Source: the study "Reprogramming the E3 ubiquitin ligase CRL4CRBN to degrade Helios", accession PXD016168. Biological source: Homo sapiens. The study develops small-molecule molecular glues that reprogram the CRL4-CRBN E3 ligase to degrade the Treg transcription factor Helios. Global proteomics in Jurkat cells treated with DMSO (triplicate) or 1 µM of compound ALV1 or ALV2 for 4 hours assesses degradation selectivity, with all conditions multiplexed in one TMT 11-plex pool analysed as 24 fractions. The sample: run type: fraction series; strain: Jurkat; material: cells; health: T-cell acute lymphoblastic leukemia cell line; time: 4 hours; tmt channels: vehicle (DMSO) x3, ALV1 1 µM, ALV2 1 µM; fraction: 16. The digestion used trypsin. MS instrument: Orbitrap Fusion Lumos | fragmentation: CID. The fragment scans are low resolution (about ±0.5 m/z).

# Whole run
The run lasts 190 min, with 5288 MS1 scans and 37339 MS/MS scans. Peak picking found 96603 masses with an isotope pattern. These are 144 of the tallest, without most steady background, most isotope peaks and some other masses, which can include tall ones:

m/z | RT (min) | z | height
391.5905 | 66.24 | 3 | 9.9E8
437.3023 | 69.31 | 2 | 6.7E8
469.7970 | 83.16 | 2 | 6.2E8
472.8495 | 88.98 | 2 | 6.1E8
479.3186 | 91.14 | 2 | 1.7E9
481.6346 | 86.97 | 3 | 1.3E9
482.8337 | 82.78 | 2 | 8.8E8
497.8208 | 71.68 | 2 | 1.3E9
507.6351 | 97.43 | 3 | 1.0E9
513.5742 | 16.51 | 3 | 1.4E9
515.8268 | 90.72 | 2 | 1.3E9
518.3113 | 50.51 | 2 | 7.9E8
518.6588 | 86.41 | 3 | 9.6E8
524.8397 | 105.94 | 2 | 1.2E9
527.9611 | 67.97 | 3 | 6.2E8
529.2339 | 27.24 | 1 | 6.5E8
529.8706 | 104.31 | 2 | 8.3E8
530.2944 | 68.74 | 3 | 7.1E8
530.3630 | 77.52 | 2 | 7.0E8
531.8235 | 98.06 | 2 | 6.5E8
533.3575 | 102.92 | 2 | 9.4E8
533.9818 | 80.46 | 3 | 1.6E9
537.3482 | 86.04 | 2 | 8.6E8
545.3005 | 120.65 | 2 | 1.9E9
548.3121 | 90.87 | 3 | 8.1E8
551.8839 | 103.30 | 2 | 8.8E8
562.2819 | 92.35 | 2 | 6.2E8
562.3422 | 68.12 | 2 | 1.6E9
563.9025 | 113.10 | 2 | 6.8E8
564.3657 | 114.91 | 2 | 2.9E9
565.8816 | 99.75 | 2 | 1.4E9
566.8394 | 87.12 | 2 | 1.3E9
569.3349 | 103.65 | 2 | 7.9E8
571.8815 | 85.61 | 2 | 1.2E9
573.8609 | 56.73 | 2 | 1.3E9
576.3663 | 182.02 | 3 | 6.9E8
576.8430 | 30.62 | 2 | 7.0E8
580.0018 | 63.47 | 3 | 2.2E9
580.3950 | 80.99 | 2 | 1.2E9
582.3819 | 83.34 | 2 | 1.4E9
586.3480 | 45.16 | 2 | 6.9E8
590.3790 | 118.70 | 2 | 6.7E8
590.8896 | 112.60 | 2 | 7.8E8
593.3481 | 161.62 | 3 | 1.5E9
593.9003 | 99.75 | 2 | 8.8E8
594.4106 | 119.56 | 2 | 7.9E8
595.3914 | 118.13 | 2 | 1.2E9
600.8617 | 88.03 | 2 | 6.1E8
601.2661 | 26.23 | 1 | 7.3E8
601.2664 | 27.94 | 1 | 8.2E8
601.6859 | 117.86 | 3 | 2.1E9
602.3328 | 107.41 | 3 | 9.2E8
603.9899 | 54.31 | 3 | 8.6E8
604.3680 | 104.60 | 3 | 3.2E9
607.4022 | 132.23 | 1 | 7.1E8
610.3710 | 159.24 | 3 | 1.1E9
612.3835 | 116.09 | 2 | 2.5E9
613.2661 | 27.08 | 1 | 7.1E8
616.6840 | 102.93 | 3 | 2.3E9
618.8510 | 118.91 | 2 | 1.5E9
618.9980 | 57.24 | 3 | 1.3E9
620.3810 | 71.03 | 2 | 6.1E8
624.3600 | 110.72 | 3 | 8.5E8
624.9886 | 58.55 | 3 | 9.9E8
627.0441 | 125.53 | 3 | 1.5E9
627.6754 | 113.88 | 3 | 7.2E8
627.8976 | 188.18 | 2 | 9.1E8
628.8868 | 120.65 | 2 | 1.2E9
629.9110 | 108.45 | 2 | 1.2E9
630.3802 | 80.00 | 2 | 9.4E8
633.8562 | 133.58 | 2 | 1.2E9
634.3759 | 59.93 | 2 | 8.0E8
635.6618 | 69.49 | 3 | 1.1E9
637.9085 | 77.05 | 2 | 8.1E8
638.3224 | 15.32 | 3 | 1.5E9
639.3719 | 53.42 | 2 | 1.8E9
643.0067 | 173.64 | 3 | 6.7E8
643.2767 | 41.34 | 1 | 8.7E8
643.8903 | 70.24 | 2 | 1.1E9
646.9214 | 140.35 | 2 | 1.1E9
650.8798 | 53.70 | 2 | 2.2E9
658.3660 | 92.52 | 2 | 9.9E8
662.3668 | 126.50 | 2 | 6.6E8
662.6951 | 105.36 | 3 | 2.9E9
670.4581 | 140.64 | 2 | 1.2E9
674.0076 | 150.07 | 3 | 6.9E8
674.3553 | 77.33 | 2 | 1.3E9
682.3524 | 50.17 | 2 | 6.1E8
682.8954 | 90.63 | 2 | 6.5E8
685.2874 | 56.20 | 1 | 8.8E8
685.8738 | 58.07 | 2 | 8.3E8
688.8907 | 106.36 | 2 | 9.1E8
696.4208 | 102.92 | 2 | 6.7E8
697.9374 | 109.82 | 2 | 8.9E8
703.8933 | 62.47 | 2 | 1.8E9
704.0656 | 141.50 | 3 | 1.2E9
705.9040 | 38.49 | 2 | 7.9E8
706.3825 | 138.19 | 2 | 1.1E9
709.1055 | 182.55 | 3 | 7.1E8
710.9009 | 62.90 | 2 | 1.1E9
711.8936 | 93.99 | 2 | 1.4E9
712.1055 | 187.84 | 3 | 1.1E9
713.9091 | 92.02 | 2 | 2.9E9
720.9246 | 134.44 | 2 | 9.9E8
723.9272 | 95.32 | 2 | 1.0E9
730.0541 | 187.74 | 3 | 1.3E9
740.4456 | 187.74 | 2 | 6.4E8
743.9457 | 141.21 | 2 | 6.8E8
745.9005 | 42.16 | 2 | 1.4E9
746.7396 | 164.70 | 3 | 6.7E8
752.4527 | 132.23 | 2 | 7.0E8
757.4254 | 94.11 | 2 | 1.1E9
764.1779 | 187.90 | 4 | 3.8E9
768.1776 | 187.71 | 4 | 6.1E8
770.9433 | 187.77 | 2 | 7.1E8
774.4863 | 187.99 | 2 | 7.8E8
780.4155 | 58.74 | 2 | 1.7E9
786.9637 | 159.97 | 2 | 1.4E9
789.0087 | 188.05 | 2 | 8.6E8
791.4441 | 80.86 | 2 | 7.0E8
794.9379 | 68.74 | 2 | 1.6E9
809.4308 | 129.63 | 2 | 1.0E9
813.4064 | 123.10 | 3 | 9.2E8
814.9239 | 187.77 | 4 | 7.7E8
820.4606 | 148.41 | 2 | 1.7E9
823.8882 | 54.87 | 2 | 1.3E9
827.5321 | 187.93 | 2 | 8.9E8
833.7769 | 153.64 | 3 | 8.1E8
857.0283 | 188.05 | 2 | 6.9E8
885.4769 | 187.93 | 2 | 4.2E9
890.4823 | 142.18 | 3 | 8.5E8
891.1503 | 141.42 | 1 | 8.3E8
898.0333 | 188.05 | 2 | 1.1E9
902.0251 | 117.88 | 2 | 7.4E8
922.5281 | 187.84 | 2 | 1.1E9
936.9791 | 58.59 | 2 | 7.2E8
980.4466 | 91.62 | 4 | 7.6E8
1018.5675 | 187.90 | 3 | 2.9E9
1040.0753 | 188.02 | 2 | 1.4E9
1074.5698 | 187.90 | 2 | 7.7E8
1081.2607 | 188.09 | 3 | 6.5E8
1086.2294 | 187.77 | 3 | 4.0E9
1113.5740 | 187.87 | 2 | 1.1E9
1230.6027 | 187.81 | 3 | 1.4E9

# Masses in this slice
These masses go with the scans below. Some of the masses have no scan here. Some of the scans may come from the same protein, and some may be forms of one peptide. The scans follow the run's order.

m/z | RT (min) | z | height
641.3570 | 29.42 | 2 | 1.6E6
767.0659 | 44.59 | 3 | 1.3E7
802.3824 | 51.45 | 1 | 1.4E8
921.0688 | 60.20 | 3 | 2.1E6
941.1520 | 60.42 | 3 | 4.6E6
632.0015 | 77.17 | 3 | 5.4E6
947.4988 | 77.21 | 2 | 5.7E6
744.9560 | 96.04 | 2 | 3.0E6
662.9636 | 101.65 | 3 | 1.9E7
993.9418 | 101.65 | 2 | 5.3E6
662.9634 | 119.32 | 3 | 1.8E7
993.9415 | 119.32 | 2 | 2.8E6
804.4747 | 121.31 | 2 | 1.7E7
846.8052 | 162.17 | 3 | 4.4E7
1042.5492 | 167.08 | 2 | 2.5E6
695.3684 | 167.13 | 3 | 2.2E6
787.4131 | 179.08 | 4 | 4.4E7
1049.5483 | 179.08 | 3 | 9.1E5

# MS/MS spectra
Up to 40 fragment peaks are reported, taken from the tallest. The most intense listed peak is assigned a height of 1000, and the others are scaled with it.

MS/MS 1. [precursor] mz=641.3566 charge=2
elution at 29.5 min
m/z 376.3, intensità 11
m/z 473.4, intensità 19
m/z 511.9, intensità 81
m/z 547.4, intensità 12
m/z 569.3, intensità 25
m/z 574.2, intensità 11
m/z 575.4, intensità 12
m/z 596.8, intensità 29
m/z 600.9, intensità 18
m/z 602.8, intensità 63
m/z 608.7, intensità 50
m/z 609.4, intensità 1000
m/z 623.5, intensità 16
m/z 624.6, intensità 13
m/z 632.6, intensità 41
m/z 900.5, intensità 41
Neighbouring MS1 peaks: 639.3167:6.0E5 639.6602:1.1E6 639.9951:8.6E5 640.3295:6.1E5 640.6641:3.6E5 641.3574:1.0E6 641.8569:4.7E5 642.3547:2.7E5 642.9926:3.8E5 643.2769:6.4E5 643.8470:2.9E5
Fragment assignments: 376.3 y1 | 632.6 prec-18^2+
Top hit: (+229.16)-NAC(+57.02)AM(+15.99)LK(+229.16) - fairly high

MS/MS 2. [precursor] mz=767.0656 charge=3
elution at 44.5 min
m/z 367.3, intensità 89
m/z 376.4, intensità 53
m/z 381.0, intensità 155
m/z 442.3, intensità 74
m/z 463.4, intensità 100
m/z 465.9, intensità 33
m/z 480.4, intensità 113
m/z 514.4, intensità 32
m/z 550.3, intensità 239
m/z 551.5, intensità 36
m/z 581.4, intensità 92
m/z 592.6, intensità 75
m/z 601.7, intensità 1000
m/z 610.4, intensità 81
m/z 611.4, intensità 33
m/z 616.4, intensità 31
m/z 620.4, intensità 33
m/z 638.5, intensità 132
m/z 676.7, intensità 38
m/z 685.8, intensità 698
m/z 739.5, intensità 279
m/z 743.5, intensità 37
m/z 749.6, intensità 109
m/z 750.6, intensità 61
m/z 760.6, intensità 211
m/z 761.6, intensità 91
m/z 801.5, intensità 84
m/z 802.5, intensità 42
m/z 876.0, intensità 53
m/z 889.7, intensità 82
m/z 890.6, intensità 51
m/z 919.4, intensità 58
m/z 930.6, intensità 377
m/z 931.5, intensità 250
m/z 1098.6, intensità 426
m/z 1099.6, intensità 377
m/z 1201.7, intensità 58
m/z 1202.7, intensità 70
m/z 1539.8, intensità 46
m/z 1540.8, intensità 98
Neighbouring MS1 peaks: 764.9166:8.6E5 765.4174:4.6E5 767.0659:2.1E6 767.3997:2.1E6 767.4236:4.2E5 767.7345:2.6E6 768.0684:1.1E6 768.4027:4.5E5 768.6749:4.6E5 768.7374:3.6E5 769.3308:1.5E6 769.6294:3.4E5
Fragment assignments: 376.4 y1 | 463.4 y2 | 760.6 y5 | 381.0 y5^2+ | 889.7 y6 | 1201.7 y9 | 601.7 y9^2+ | 685.8 y11^2+ | 616.4 b4 | 801.5 b6 | 930.6 b7 | 465.9 b7^2+ | 514.4 b8^2+ | 1098.6 b9 | 1539.8 b13 | 743.5 y5-17 | 592.6 y9-18^2+ | 676.7 y11-18^2+ | 761.6 y5 isotope | 802.5 b6 isotope | 890.6 y6 isotope | 931.5 b7 isotope
Top hit: (+229.16)-DSPSGQEPAPSQEPLSSK(+229.16) - high

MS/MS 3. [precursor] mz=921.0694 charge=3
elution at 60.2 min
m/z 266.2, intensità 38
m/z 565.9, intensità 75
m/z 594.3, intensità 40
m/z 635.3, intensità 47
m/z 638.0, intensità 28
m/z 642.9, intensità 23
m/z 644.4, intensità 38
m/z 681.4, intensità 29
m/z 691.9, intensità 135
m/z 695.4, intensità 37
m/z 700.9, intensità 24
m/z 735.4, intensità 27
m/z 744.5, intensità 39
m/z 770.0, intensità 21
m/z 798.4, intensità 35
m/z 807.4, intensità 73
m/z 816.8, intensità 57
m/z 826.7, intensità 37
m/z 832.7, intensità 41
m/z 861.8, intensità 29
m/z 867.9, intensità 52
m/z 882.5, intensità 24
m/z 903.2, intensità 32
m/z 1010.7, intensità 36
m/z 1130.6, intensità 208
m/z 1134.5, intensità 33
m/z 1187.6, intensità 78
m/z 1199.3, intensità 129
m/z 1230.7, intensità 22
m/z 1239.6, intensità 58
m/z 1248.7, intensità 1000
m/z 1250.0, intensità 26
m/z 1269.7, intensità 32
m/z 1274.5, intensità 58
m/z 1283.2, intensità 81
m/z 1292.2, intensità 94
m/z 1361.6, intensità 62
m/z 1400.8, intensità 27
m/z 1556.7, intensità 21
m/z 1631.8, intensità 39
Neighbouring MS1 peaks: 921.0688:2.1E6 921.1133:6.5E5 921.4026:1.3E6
Fragment assignments: 266.2 y2 | 1130.6 y10 | 1187.6 y11 | 1274.5 y12 | 638.0 y12^2+ | 1361.6 y13 | 681.4 y13^2+ | 1400.8 b11 | 700.9 b11^2+ | 744.5 b12^2+ | 1631.8 b14 | 1010.7 b18^2+ | 1134.5 b20^2+ | 1199.3 b21^2+ | 1248.7 b22^2+ | 1292.2 b23^2+ | 1269.7 b10-18 | 691.9 b11-18^2+ | 695.4 b12-98^2+ | 735.4 b12-18^2+ | 1556.7 b13-18 | 807.4 b14-18^2+ | 1239.6 b22-18^2+ | 1283.2 b23-18^2+ | 798.4 a5
Top hit: (+229.16)-TLS(+79.97)QSSESGTLSSGPPGHTM(+15.99)EVSC(+57.02) - very low; else (+229.16)-TLSQS(+79.97)SESGTLSSGPPGHTM(+15.99)EVSC(+57.02) - very low; else (+229.16)-TLSQSS(+79.97)ESGTLSSGPPGHTM(+15.99)EVSC(+57.02) - very low; else (+229.16)-TLSQSSES(+79.97)GTLSSGPPGHTM(+15.99)EVSC(+57.02) - very low
The peaks do not settle the modification site.

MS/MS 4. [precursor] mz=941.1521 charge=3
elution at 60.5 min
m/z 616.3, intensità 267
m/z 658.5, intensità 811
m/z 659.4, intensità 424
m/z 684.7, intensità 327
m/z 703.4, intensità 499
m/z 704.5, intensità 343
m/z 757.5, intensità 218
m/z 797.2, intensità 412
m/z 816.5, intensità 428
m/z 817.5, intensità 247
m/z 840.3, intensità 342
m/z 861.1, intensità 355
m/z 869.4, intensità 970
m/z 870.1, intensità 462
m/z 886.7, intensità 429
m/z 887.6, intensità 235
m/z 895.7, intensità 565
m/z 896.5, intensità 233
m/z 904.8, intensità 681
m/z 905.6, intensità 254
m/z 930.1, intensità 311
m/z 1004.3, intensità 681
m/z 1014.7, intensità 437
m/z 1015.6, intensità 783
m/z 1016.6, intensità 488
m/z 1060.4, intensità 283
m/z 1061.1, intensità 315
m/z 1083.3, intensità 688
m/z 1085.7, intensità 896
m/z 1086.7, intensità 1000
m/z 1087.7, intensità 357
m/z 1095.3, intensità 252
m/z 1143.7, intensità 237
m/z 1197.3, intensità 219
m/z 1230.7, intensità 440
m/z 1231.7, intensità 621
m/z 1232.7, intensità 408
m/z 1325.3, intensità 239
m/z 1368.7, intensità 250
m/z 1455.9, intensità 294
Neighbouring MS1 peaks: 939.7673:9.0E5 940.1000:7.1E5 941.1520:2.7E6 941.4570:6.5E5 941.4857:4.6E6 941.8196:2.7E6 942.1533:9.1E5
Fragment assignments: 616.3 y5 | 703.4 y6 | 816.5 y7 | 1015.6 y9 | 1143.7 y10 | 1230.7 y11 | 684.7 y12^2+ | 869.4 y16^2+ | 904.8 y17^2+ | 658.5 b4 | 757.5 b5 | 886.7 b6 | 1014.7 b7 | 1085.7 b8 | 840.3 b14^2+ | 1060.4 b18^2+ | 659.4 b4 isotope | 817.5 y7 isotope | 887.6 b6 isotope | 1016.6 y9 isotope
Top hit: (+229.16)-LSLDVEQAPSGQHSQAQLSGQQQR - high

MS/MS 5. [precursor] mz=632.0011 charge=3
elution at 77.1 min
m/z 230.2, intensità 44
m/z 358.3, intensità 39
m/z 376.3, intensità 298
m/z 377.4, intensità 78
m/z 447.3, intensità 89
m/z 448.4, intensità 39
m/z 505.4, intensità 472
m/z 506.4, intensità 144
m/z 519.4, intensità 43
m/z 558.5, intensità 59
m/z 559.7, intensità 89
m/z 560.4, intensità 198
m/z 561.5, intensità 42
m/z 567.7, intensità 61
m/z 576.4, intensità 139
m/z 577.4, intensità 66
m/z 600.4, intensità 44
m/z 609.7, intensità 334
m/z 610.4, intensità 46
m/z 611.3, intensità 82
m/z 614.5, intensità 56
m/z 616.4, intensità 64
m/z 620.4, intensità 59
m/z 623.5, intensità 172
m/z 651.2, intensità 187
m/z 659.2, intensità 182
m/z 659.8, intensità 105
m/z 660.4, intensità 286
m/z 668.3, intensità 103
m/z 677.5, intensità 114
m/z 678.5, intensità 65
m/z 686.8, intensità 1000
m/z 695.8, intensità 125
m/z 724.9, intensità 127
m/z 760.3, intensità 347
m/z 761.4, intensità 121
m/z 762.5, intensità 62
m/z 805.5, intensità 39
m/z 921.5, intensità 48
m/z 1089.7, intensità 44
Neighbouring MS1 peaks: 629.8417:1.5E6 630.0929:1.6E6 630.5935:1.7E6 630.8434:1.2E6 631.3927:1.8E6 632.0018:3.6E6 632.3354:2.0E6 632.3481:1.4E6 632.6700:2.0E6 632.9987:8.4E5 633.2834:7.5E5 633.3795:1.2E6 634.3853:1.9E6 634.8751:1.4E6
Fragment assignments: 376.3 y1 | 505.4 y2 | 576.4 y3 | 677.5 y4 | 724.9 y11^2+ | 559.7 b8^2+ | 609.7 b9^2+ | 659.8 b10^2+ | 695.8 b11^2+ | 760.3 b12^2+ | 358.3 y1-18 | 600.4 b9-18^2+ | 686.8 b11-18^2+ | 377.4 y1 isotope | 506.4 y2 isotope | 577.4 y3 isotope | 678.5 y4 isotope
Top hit: (+229.16)-SEDVTPMEVTAEK(+229.16) - high

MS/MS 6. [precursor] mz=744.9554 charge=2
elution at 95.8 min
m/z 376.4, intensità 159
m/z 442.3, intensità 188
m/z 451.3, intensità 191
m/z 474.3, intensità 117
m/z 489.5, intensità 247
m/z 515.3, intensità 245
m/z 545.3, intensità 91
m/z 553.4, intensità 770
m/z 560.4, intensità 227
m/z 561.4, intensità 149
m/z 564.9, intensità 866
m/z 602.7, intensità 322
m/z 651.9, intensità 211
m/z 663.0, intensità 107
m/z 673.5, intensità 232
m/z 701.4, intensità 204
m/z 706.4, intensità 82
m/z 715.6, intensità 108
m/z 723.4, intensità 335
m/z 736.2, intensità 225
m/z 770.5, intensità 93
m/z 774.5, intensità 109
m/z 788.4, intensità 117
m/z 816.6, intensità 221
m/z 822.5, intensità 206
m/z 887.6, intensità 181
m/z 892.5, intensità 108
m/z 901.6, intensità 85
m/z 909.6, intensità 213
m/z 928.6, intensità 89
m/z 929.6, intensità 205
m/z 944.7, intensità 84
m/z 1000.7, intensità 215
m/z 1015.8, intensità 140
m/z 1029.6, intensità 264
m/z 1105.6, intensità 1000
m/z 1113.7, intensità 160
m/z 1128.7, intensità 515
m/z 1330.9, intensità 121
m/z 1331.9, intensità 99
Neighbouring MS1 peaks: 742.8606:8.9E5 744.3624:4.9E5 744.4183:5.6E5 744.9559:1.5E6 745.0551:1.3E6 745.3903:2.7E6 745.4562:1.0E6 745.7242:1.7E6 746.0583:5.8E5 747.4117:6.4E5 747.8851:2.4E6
Fragment assignments: 376.4 y1 | 489.5 y2 | 602.7 y3 | 715.6 y4 | 816.6 y5 | 944.7 y6 | 1015.8 y7 | 474.3 b2 | 545.3 b3 | 673.5 b4 | 774.5 b5 | 887.6 b6 | 1000.7 b7 | 1113.7 b8 | 736.2 prec-18^2+
Top hit: (+229.16)-DEAQTLILK(+229.16) - high

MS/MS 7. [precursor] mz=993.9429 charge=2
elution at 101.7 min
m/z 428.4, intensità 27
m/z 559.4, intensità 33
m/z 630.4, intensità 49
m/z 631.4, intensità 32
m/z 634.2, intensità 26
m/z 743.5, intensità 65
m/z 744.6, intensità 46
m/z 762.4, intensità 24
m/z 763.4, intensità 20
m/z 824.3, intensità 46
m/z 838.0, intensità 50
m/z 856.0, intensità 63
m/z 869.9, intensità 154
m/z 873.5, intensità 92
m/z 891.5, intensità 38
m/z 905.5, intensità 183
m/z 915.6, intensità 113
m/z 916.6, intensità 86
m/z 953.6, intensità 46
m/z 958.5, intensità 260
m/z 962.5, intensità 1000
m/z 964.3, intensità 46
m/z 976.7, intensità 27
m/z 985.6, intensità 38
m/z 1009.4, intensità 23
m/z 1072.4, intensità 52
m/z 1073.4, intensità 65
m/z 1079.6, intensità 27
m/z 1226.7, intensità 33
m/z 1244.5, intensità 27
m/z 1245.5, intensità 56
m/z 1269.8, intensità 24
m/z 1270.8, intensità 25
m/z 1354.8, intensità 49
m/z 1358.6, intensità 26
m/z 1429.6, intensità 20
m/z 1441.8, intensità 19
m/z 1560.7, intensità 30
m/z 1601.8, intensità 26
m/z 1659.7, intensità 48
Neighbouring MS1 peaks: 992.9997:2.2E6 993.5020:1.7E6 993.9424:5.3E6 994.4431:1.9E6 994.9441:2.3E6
Fragment assignments: 634.2 y5 | 762.4 y7 | 1072.4 y9 | 1244.5 y11 | 428.4 b2 | 559.4 b3 | 630.4 b4 | 743.5 b5 | 915.6 b7
Top hit: (+229.16)-VVMALGDYM(+15.99)GASC(+57.02)HAC(+57.02) - fairly high

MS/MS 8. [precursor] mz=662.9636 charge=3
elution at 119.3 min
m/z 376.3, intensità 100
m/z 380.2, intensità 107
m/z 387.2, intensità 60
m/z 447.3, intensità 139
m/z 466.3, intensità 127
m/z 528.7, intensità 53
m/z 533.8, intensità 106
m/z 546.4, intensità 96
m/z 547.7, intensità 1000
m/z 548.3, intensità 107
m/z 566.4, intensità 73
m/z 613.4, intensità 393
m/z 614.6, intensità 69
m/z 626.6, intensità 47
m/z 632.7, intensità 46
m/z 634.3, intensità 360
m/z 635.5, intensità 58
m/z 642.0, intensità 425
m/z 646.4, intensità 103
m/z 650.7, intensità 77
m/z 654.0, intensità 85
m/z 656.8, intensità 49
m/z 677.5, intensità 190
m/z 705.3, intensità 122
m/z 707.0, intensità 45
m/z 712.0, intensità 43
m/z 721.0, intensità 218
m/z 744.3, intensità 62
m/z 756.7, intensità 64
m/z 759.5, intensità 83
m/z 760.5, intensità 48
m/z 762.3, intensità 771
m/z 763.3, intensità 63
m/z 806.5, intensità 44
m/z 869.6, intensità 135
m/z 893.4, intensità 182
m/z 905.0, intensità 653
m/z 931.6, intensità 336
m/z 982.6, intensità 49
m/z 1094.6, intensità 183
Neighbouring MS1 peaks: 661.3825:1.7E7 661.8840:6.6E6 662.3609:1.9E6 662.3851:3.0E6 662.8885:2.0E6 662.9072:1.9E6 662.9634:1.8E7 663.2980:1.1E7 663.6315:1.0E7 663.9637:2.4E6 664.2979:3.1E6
Fragment assignments: 387.2 y3 | 634.3 y5 | 705.3 y6 | 762.3 y7 | 893.4 y8 | 447.3 y8^2+ | 528.7 y9^2+ | 614.6 y11^2+ | 707.0 y13^2+ | 646.4 b4 | 759.5 b5 | 380.2 b5^2+ | 931.6 b7 | 466.3 b7^2+ | 1094.6 b8 | 547.7 b8^2+ | 613.4 b9^2+ | 642.0 b10^2+ | 677.5 b11^2+ | 721.0 b12^2+ | 869.6 b14^2+ | 905.0 b15^2+ | 744.3 y7-18 | 712.0 b12-18^2+ | 635.5 y5 isotope | 760.5 b5 isotope | 763.3 y7 isotope
Top hit: (+229.16)-VVM(+15.99)ALGDYMGASC(+57.02)HAC(+57.02) - high

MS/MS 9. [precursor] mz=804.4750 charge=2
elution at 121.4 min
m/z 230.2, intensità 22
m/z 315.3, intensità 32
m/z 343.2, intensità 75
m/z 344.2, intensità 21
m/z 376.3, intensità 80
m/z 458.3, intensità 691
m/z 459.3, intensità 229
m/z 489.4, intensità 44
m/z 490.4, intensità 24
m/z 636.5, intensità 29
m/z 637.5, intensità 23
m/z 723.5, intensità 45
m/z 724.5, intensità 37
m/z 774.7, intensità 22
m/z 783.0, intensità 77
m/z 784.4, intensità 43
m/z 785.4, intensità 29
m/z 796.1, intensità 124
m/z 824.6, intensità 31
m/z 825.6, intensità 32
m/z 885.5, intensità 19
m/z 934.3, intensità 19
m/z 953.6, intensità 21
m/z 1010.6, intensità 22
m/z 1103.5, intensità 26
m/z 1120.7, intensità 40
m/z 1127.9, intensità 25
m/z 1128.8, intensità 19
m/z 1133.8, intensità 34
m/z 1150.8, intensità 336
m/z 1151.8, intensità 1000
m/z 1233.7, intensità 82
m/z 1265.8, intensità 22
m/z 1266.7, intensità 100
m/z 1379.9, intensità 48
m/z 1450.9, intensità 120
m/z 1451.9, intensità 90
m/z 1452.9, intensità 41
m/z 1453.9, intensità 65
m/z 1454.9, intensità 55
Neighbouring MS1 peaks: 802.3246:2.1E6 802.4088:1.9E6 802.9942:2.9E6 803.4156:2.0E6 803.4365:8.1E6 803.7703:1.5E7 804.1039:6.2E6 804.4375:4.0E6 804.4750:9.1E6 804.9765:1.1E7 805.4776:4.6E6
Fragment assignments: 376.3 y1 | 489.4 y2 | 636.5 y3 | 723.5 y4 | 824.6 y5 | 1150.8 y8 | 1265.8 y9 | 343.2 b1 | 458.3 b2 | 784.4 b5 | 885.5 b6 | 1133.8 y8-17 | 315.3 a1 | 459.3 b2 isotope
Top hit: (+229.16)-LDPTQTSFLK(+229.16) - high

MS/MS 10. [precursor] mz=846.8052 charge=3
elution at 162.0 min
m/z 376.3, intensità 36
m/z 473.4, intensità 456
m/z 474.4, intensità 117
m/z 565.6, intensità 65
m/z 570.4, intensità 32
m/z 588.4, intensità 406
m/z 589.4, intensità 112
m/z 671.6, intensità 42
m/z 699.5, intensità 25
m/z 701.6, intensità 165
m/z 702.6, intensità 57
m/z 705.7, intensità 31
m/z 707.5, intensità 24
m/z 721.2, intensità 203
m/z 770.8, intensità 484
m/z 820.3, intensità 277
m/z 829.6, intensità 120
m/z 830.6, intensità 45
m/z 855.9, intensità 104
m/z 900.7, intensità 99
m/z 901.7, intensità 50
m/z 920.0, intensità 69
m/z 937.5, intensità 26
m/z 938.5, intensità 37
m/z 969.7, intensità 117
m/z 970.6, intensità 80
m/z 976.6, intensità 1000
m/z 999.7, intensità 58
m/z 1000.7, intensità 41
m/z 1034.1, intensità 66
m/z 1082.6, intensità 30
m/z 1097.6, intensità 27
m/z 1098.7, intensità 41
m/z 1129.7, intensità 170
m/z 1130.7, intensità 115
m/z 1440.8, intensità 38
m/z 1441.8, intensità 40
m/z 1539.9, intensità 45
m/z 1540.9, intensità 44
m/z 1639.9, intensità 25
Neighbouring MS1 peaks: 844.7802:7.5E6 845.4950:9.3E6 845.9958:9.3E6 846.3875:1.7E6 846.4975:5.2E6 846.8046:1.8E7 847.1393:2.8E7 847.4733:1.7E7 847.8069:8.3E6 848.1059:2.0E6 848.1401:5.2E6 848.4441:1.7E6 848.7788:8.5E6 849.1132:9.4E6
Fragment assignments: 376.3 y1 | 473.4 y2 | 588.4 y3 | 701.6 y4 | 829.6 y5 | 900.7 y6 | 999.7 y7 | 1098.7 y8 | 705.7 y11^2+ | 699.5 b4 | 969.7 b7 | 1129.7 b8 | 1440.8 b11 | 721.2 b11^2+ | 1539.9 b12 | 770.8 b12^2+ | 820.3 b13^2+ | 855.9 b14^2+ | 474.4 y2 isotope | 589.4 y3 isotope | 702.6 y4 isotope | 830.6 y5 isotope | 901.7 y6 isotope | 970.6 b7 isotope | 1000.7 y7 isotope | 1130.7 b8 isotope | 1441.8 b11 isotope | 1540.9 b12 isotope
Top hit: (+229.16)-VQIEAAQC(+57.02)PDVVVAQIDPK(+229.16) - high

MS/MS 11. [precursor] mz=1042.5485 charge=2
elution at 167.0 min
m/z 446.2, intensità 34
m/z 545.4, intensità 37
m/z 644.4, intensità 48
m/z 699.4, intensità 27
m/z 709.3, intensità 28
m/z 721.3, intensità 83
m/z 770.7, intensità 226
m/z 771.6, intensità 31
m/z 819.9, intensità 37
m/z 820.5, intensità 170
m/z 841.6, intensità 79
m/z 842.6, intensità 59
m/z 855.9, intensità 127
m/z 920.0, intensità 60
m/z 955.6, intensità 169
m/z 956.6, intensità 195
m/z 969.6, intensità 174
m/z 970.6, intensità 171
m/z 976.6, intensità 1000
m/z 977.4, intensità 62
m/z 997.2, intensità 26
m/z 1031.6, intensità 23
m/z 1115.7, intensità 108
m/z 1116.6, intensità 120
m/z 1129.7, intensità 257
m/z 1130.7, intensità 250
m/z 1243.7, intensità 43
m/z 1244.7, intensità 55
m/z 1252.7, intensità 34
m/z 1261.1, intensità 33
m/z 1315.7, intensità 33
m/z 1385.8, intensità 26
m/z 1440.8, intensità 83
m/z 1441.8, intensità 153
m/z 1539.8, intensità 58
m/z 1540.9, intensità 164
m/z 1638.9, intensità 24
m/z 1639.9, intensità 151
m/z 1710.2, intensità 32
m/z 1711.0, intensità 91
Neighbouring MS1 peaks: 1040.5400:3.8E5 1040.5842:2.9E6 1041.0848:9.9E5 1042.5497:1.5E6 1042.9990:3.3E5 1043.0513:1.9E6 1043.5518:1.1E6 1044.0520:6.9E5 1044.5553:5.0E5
Relative to scan 10, this peptide measures about 454.31 Da lighter. The peaks in common include that scan's b4, b7, b8, b11 and b12. Moved by the same mass: scan 10's y6 to 446.2 (y4 here), y7 to 545.4 (y5 here), y8 to 644.4 (y6 here).
Fragment assignments: 446.2 y4 | 545.4 y5 | 644.4 y6 | 955.6 y9 | 1115.7 y10 | 1243.7 y11 | 1385.8 y13 | 699.4 b4 | 770.7 b5 | 841.6 b6 | 969.6 b7 | 1129.7 b8 | 1440.8 b11 | 1539.8 b12 | 1638.9 b13 | 771.6 b5 isotope
Top hit: (+229.16)-VQIEAAQC(+57.02)PDVVVAQID - high

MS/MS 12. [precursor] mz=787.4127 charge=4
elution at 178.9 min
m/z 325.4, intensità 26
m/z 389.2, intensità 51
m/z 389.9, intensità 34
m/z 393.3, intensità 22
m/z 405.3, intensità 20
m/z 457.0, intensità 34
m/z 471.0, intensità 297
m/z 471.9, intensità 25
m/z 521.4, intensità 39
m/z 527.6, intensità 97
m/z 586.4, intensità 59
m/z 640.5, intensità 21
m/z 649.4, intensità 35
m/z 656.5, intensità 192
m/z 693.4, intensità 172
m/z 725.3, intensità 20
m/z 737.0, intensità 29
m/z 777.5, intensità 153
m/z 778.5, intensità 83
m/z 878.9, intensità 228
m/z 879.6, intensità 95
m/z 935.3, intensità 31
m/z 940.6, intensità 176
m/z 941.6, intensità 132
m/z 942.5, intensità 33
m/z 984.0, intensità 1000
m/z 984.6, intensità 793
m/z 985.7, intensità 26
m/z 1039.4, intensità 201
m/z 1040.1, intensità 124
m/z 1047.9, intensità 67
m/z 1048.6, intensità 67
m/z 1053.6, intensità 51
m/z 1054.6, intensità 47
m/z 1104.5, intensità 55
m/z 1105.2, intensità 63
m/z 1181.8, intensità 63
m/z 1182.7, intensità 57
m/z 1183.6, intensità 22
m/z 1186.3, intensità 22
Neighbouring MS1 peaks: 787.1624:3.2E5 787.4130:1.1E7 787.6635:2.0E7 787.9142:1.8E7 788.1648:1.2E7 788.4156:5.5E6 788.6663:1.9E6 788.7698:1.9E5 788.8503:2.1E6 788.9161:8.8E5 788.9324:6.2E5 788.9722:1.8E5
Fragment assignments: 878.9 y15^2+ | 935.3 y16^2+ | 984.0 y17^2+ | 656.5 y17^3+ | 393.3 b1 | 521.4 b2 | 649.4 b3 | 777.5 b4 | 940.6 b5 | 471.0 b5^2+ | 1053.6 b6 | 527.6 b6^2+ | 1181.8 b7 | 778.5 b4 isotope | 941.6 b5 isotope | 1182.7 b7 isotope
Top hit: (+229.16)-YQQQYLQPLPLTHYELVTDAFGHR - fairly high

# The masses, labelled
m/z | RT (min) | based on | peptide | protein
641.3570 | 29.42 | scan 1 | (+229.16)-NAC(+57.02)AM(+15.99)LK(+229.16) | POFUT1
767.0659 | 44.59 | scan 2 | (+229.16)-DSPSGQEPAPSQEPLSSK(+229.16) | RGS3
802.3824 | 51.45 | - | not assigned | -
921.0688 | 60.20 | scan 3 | (+229.16)-TLS(+79.97)QSSESGTLSSGPPGHTM(+15.99)EVSC(+57.02) (only a guess) | NDRG2, if the peptide is right
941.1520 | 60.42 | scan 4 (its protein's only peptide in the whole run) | (+229.16)-LSLDVEQAPSGQHSQAQLSGQQQR | POLRMT (rests on one peptide)
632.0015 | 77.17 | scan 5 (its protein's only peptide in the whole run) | (+229.16)-SEDVTPMEVTAEK(+229.16) | NFAT5 (rests on one peptide)
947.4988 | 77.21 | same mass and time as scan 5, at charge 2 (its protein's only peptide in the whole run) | (+229.16)-SEDVTPMEVTAEK(+229.16) | NFAT5 (rests on one peptide)
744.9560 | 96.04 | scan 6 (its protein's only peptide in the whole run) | (+229.16)-DEAQTLILK(+229.16) | CLASP2 (rests on one peptide)
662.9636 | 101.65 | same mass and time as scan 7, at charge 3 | (+229.16)-VVMALGDYM(+15.99)GASC(+57.02)HAC(+57.02) | EIF4A1
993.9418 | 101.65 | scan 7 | (+229.16)-VVMALGDYM(+15.99)GASC(+57.02)HAC(+57.02) | EIF4A1
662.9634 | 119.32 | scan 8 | (+229.16)-VVM(+15.99)ALGDYMGASC(+57.02)HAC(+57.02) | EIF4A1
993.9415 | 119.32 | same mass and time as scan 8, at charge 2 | (+229.16)-VVM(+15.99)ALGDYMGASC(+57.02)HAC(+57.02) | EIF4A1
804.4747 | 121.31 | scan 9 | (+229.16)-LDPTQTSFLK(+229.16) | NDRG2
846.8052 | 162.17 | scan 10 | (+229.16)-VQIEAAQC(+57.02)PDVVVAQIDPK(+229.16) | GEMIN2
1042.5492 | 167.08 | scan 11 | (+229.16)-VQIEAAQC(+57.02)PDVVVAQID | GEMIN2
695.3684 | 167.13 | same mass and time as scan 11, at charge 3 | (+229.16)-VQIEAAQC(+57.02)PDVVVAQID | GEMIN2
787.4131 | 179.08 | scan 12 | (+229.16)-YQQQYLQPLPLTHYELVTDAFGHR | RBM15
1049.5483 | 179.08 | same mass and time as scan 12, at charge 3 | (+229.16)-YQQQYLQPLPLTHYELVTDAFGHR | RBM15

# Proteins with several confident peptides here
- Scans 10 and 11: 2 peptides of Gem-associated protein 2 (GEMIN2, O14893). These scans cover residues 56-74 of its 280 residues.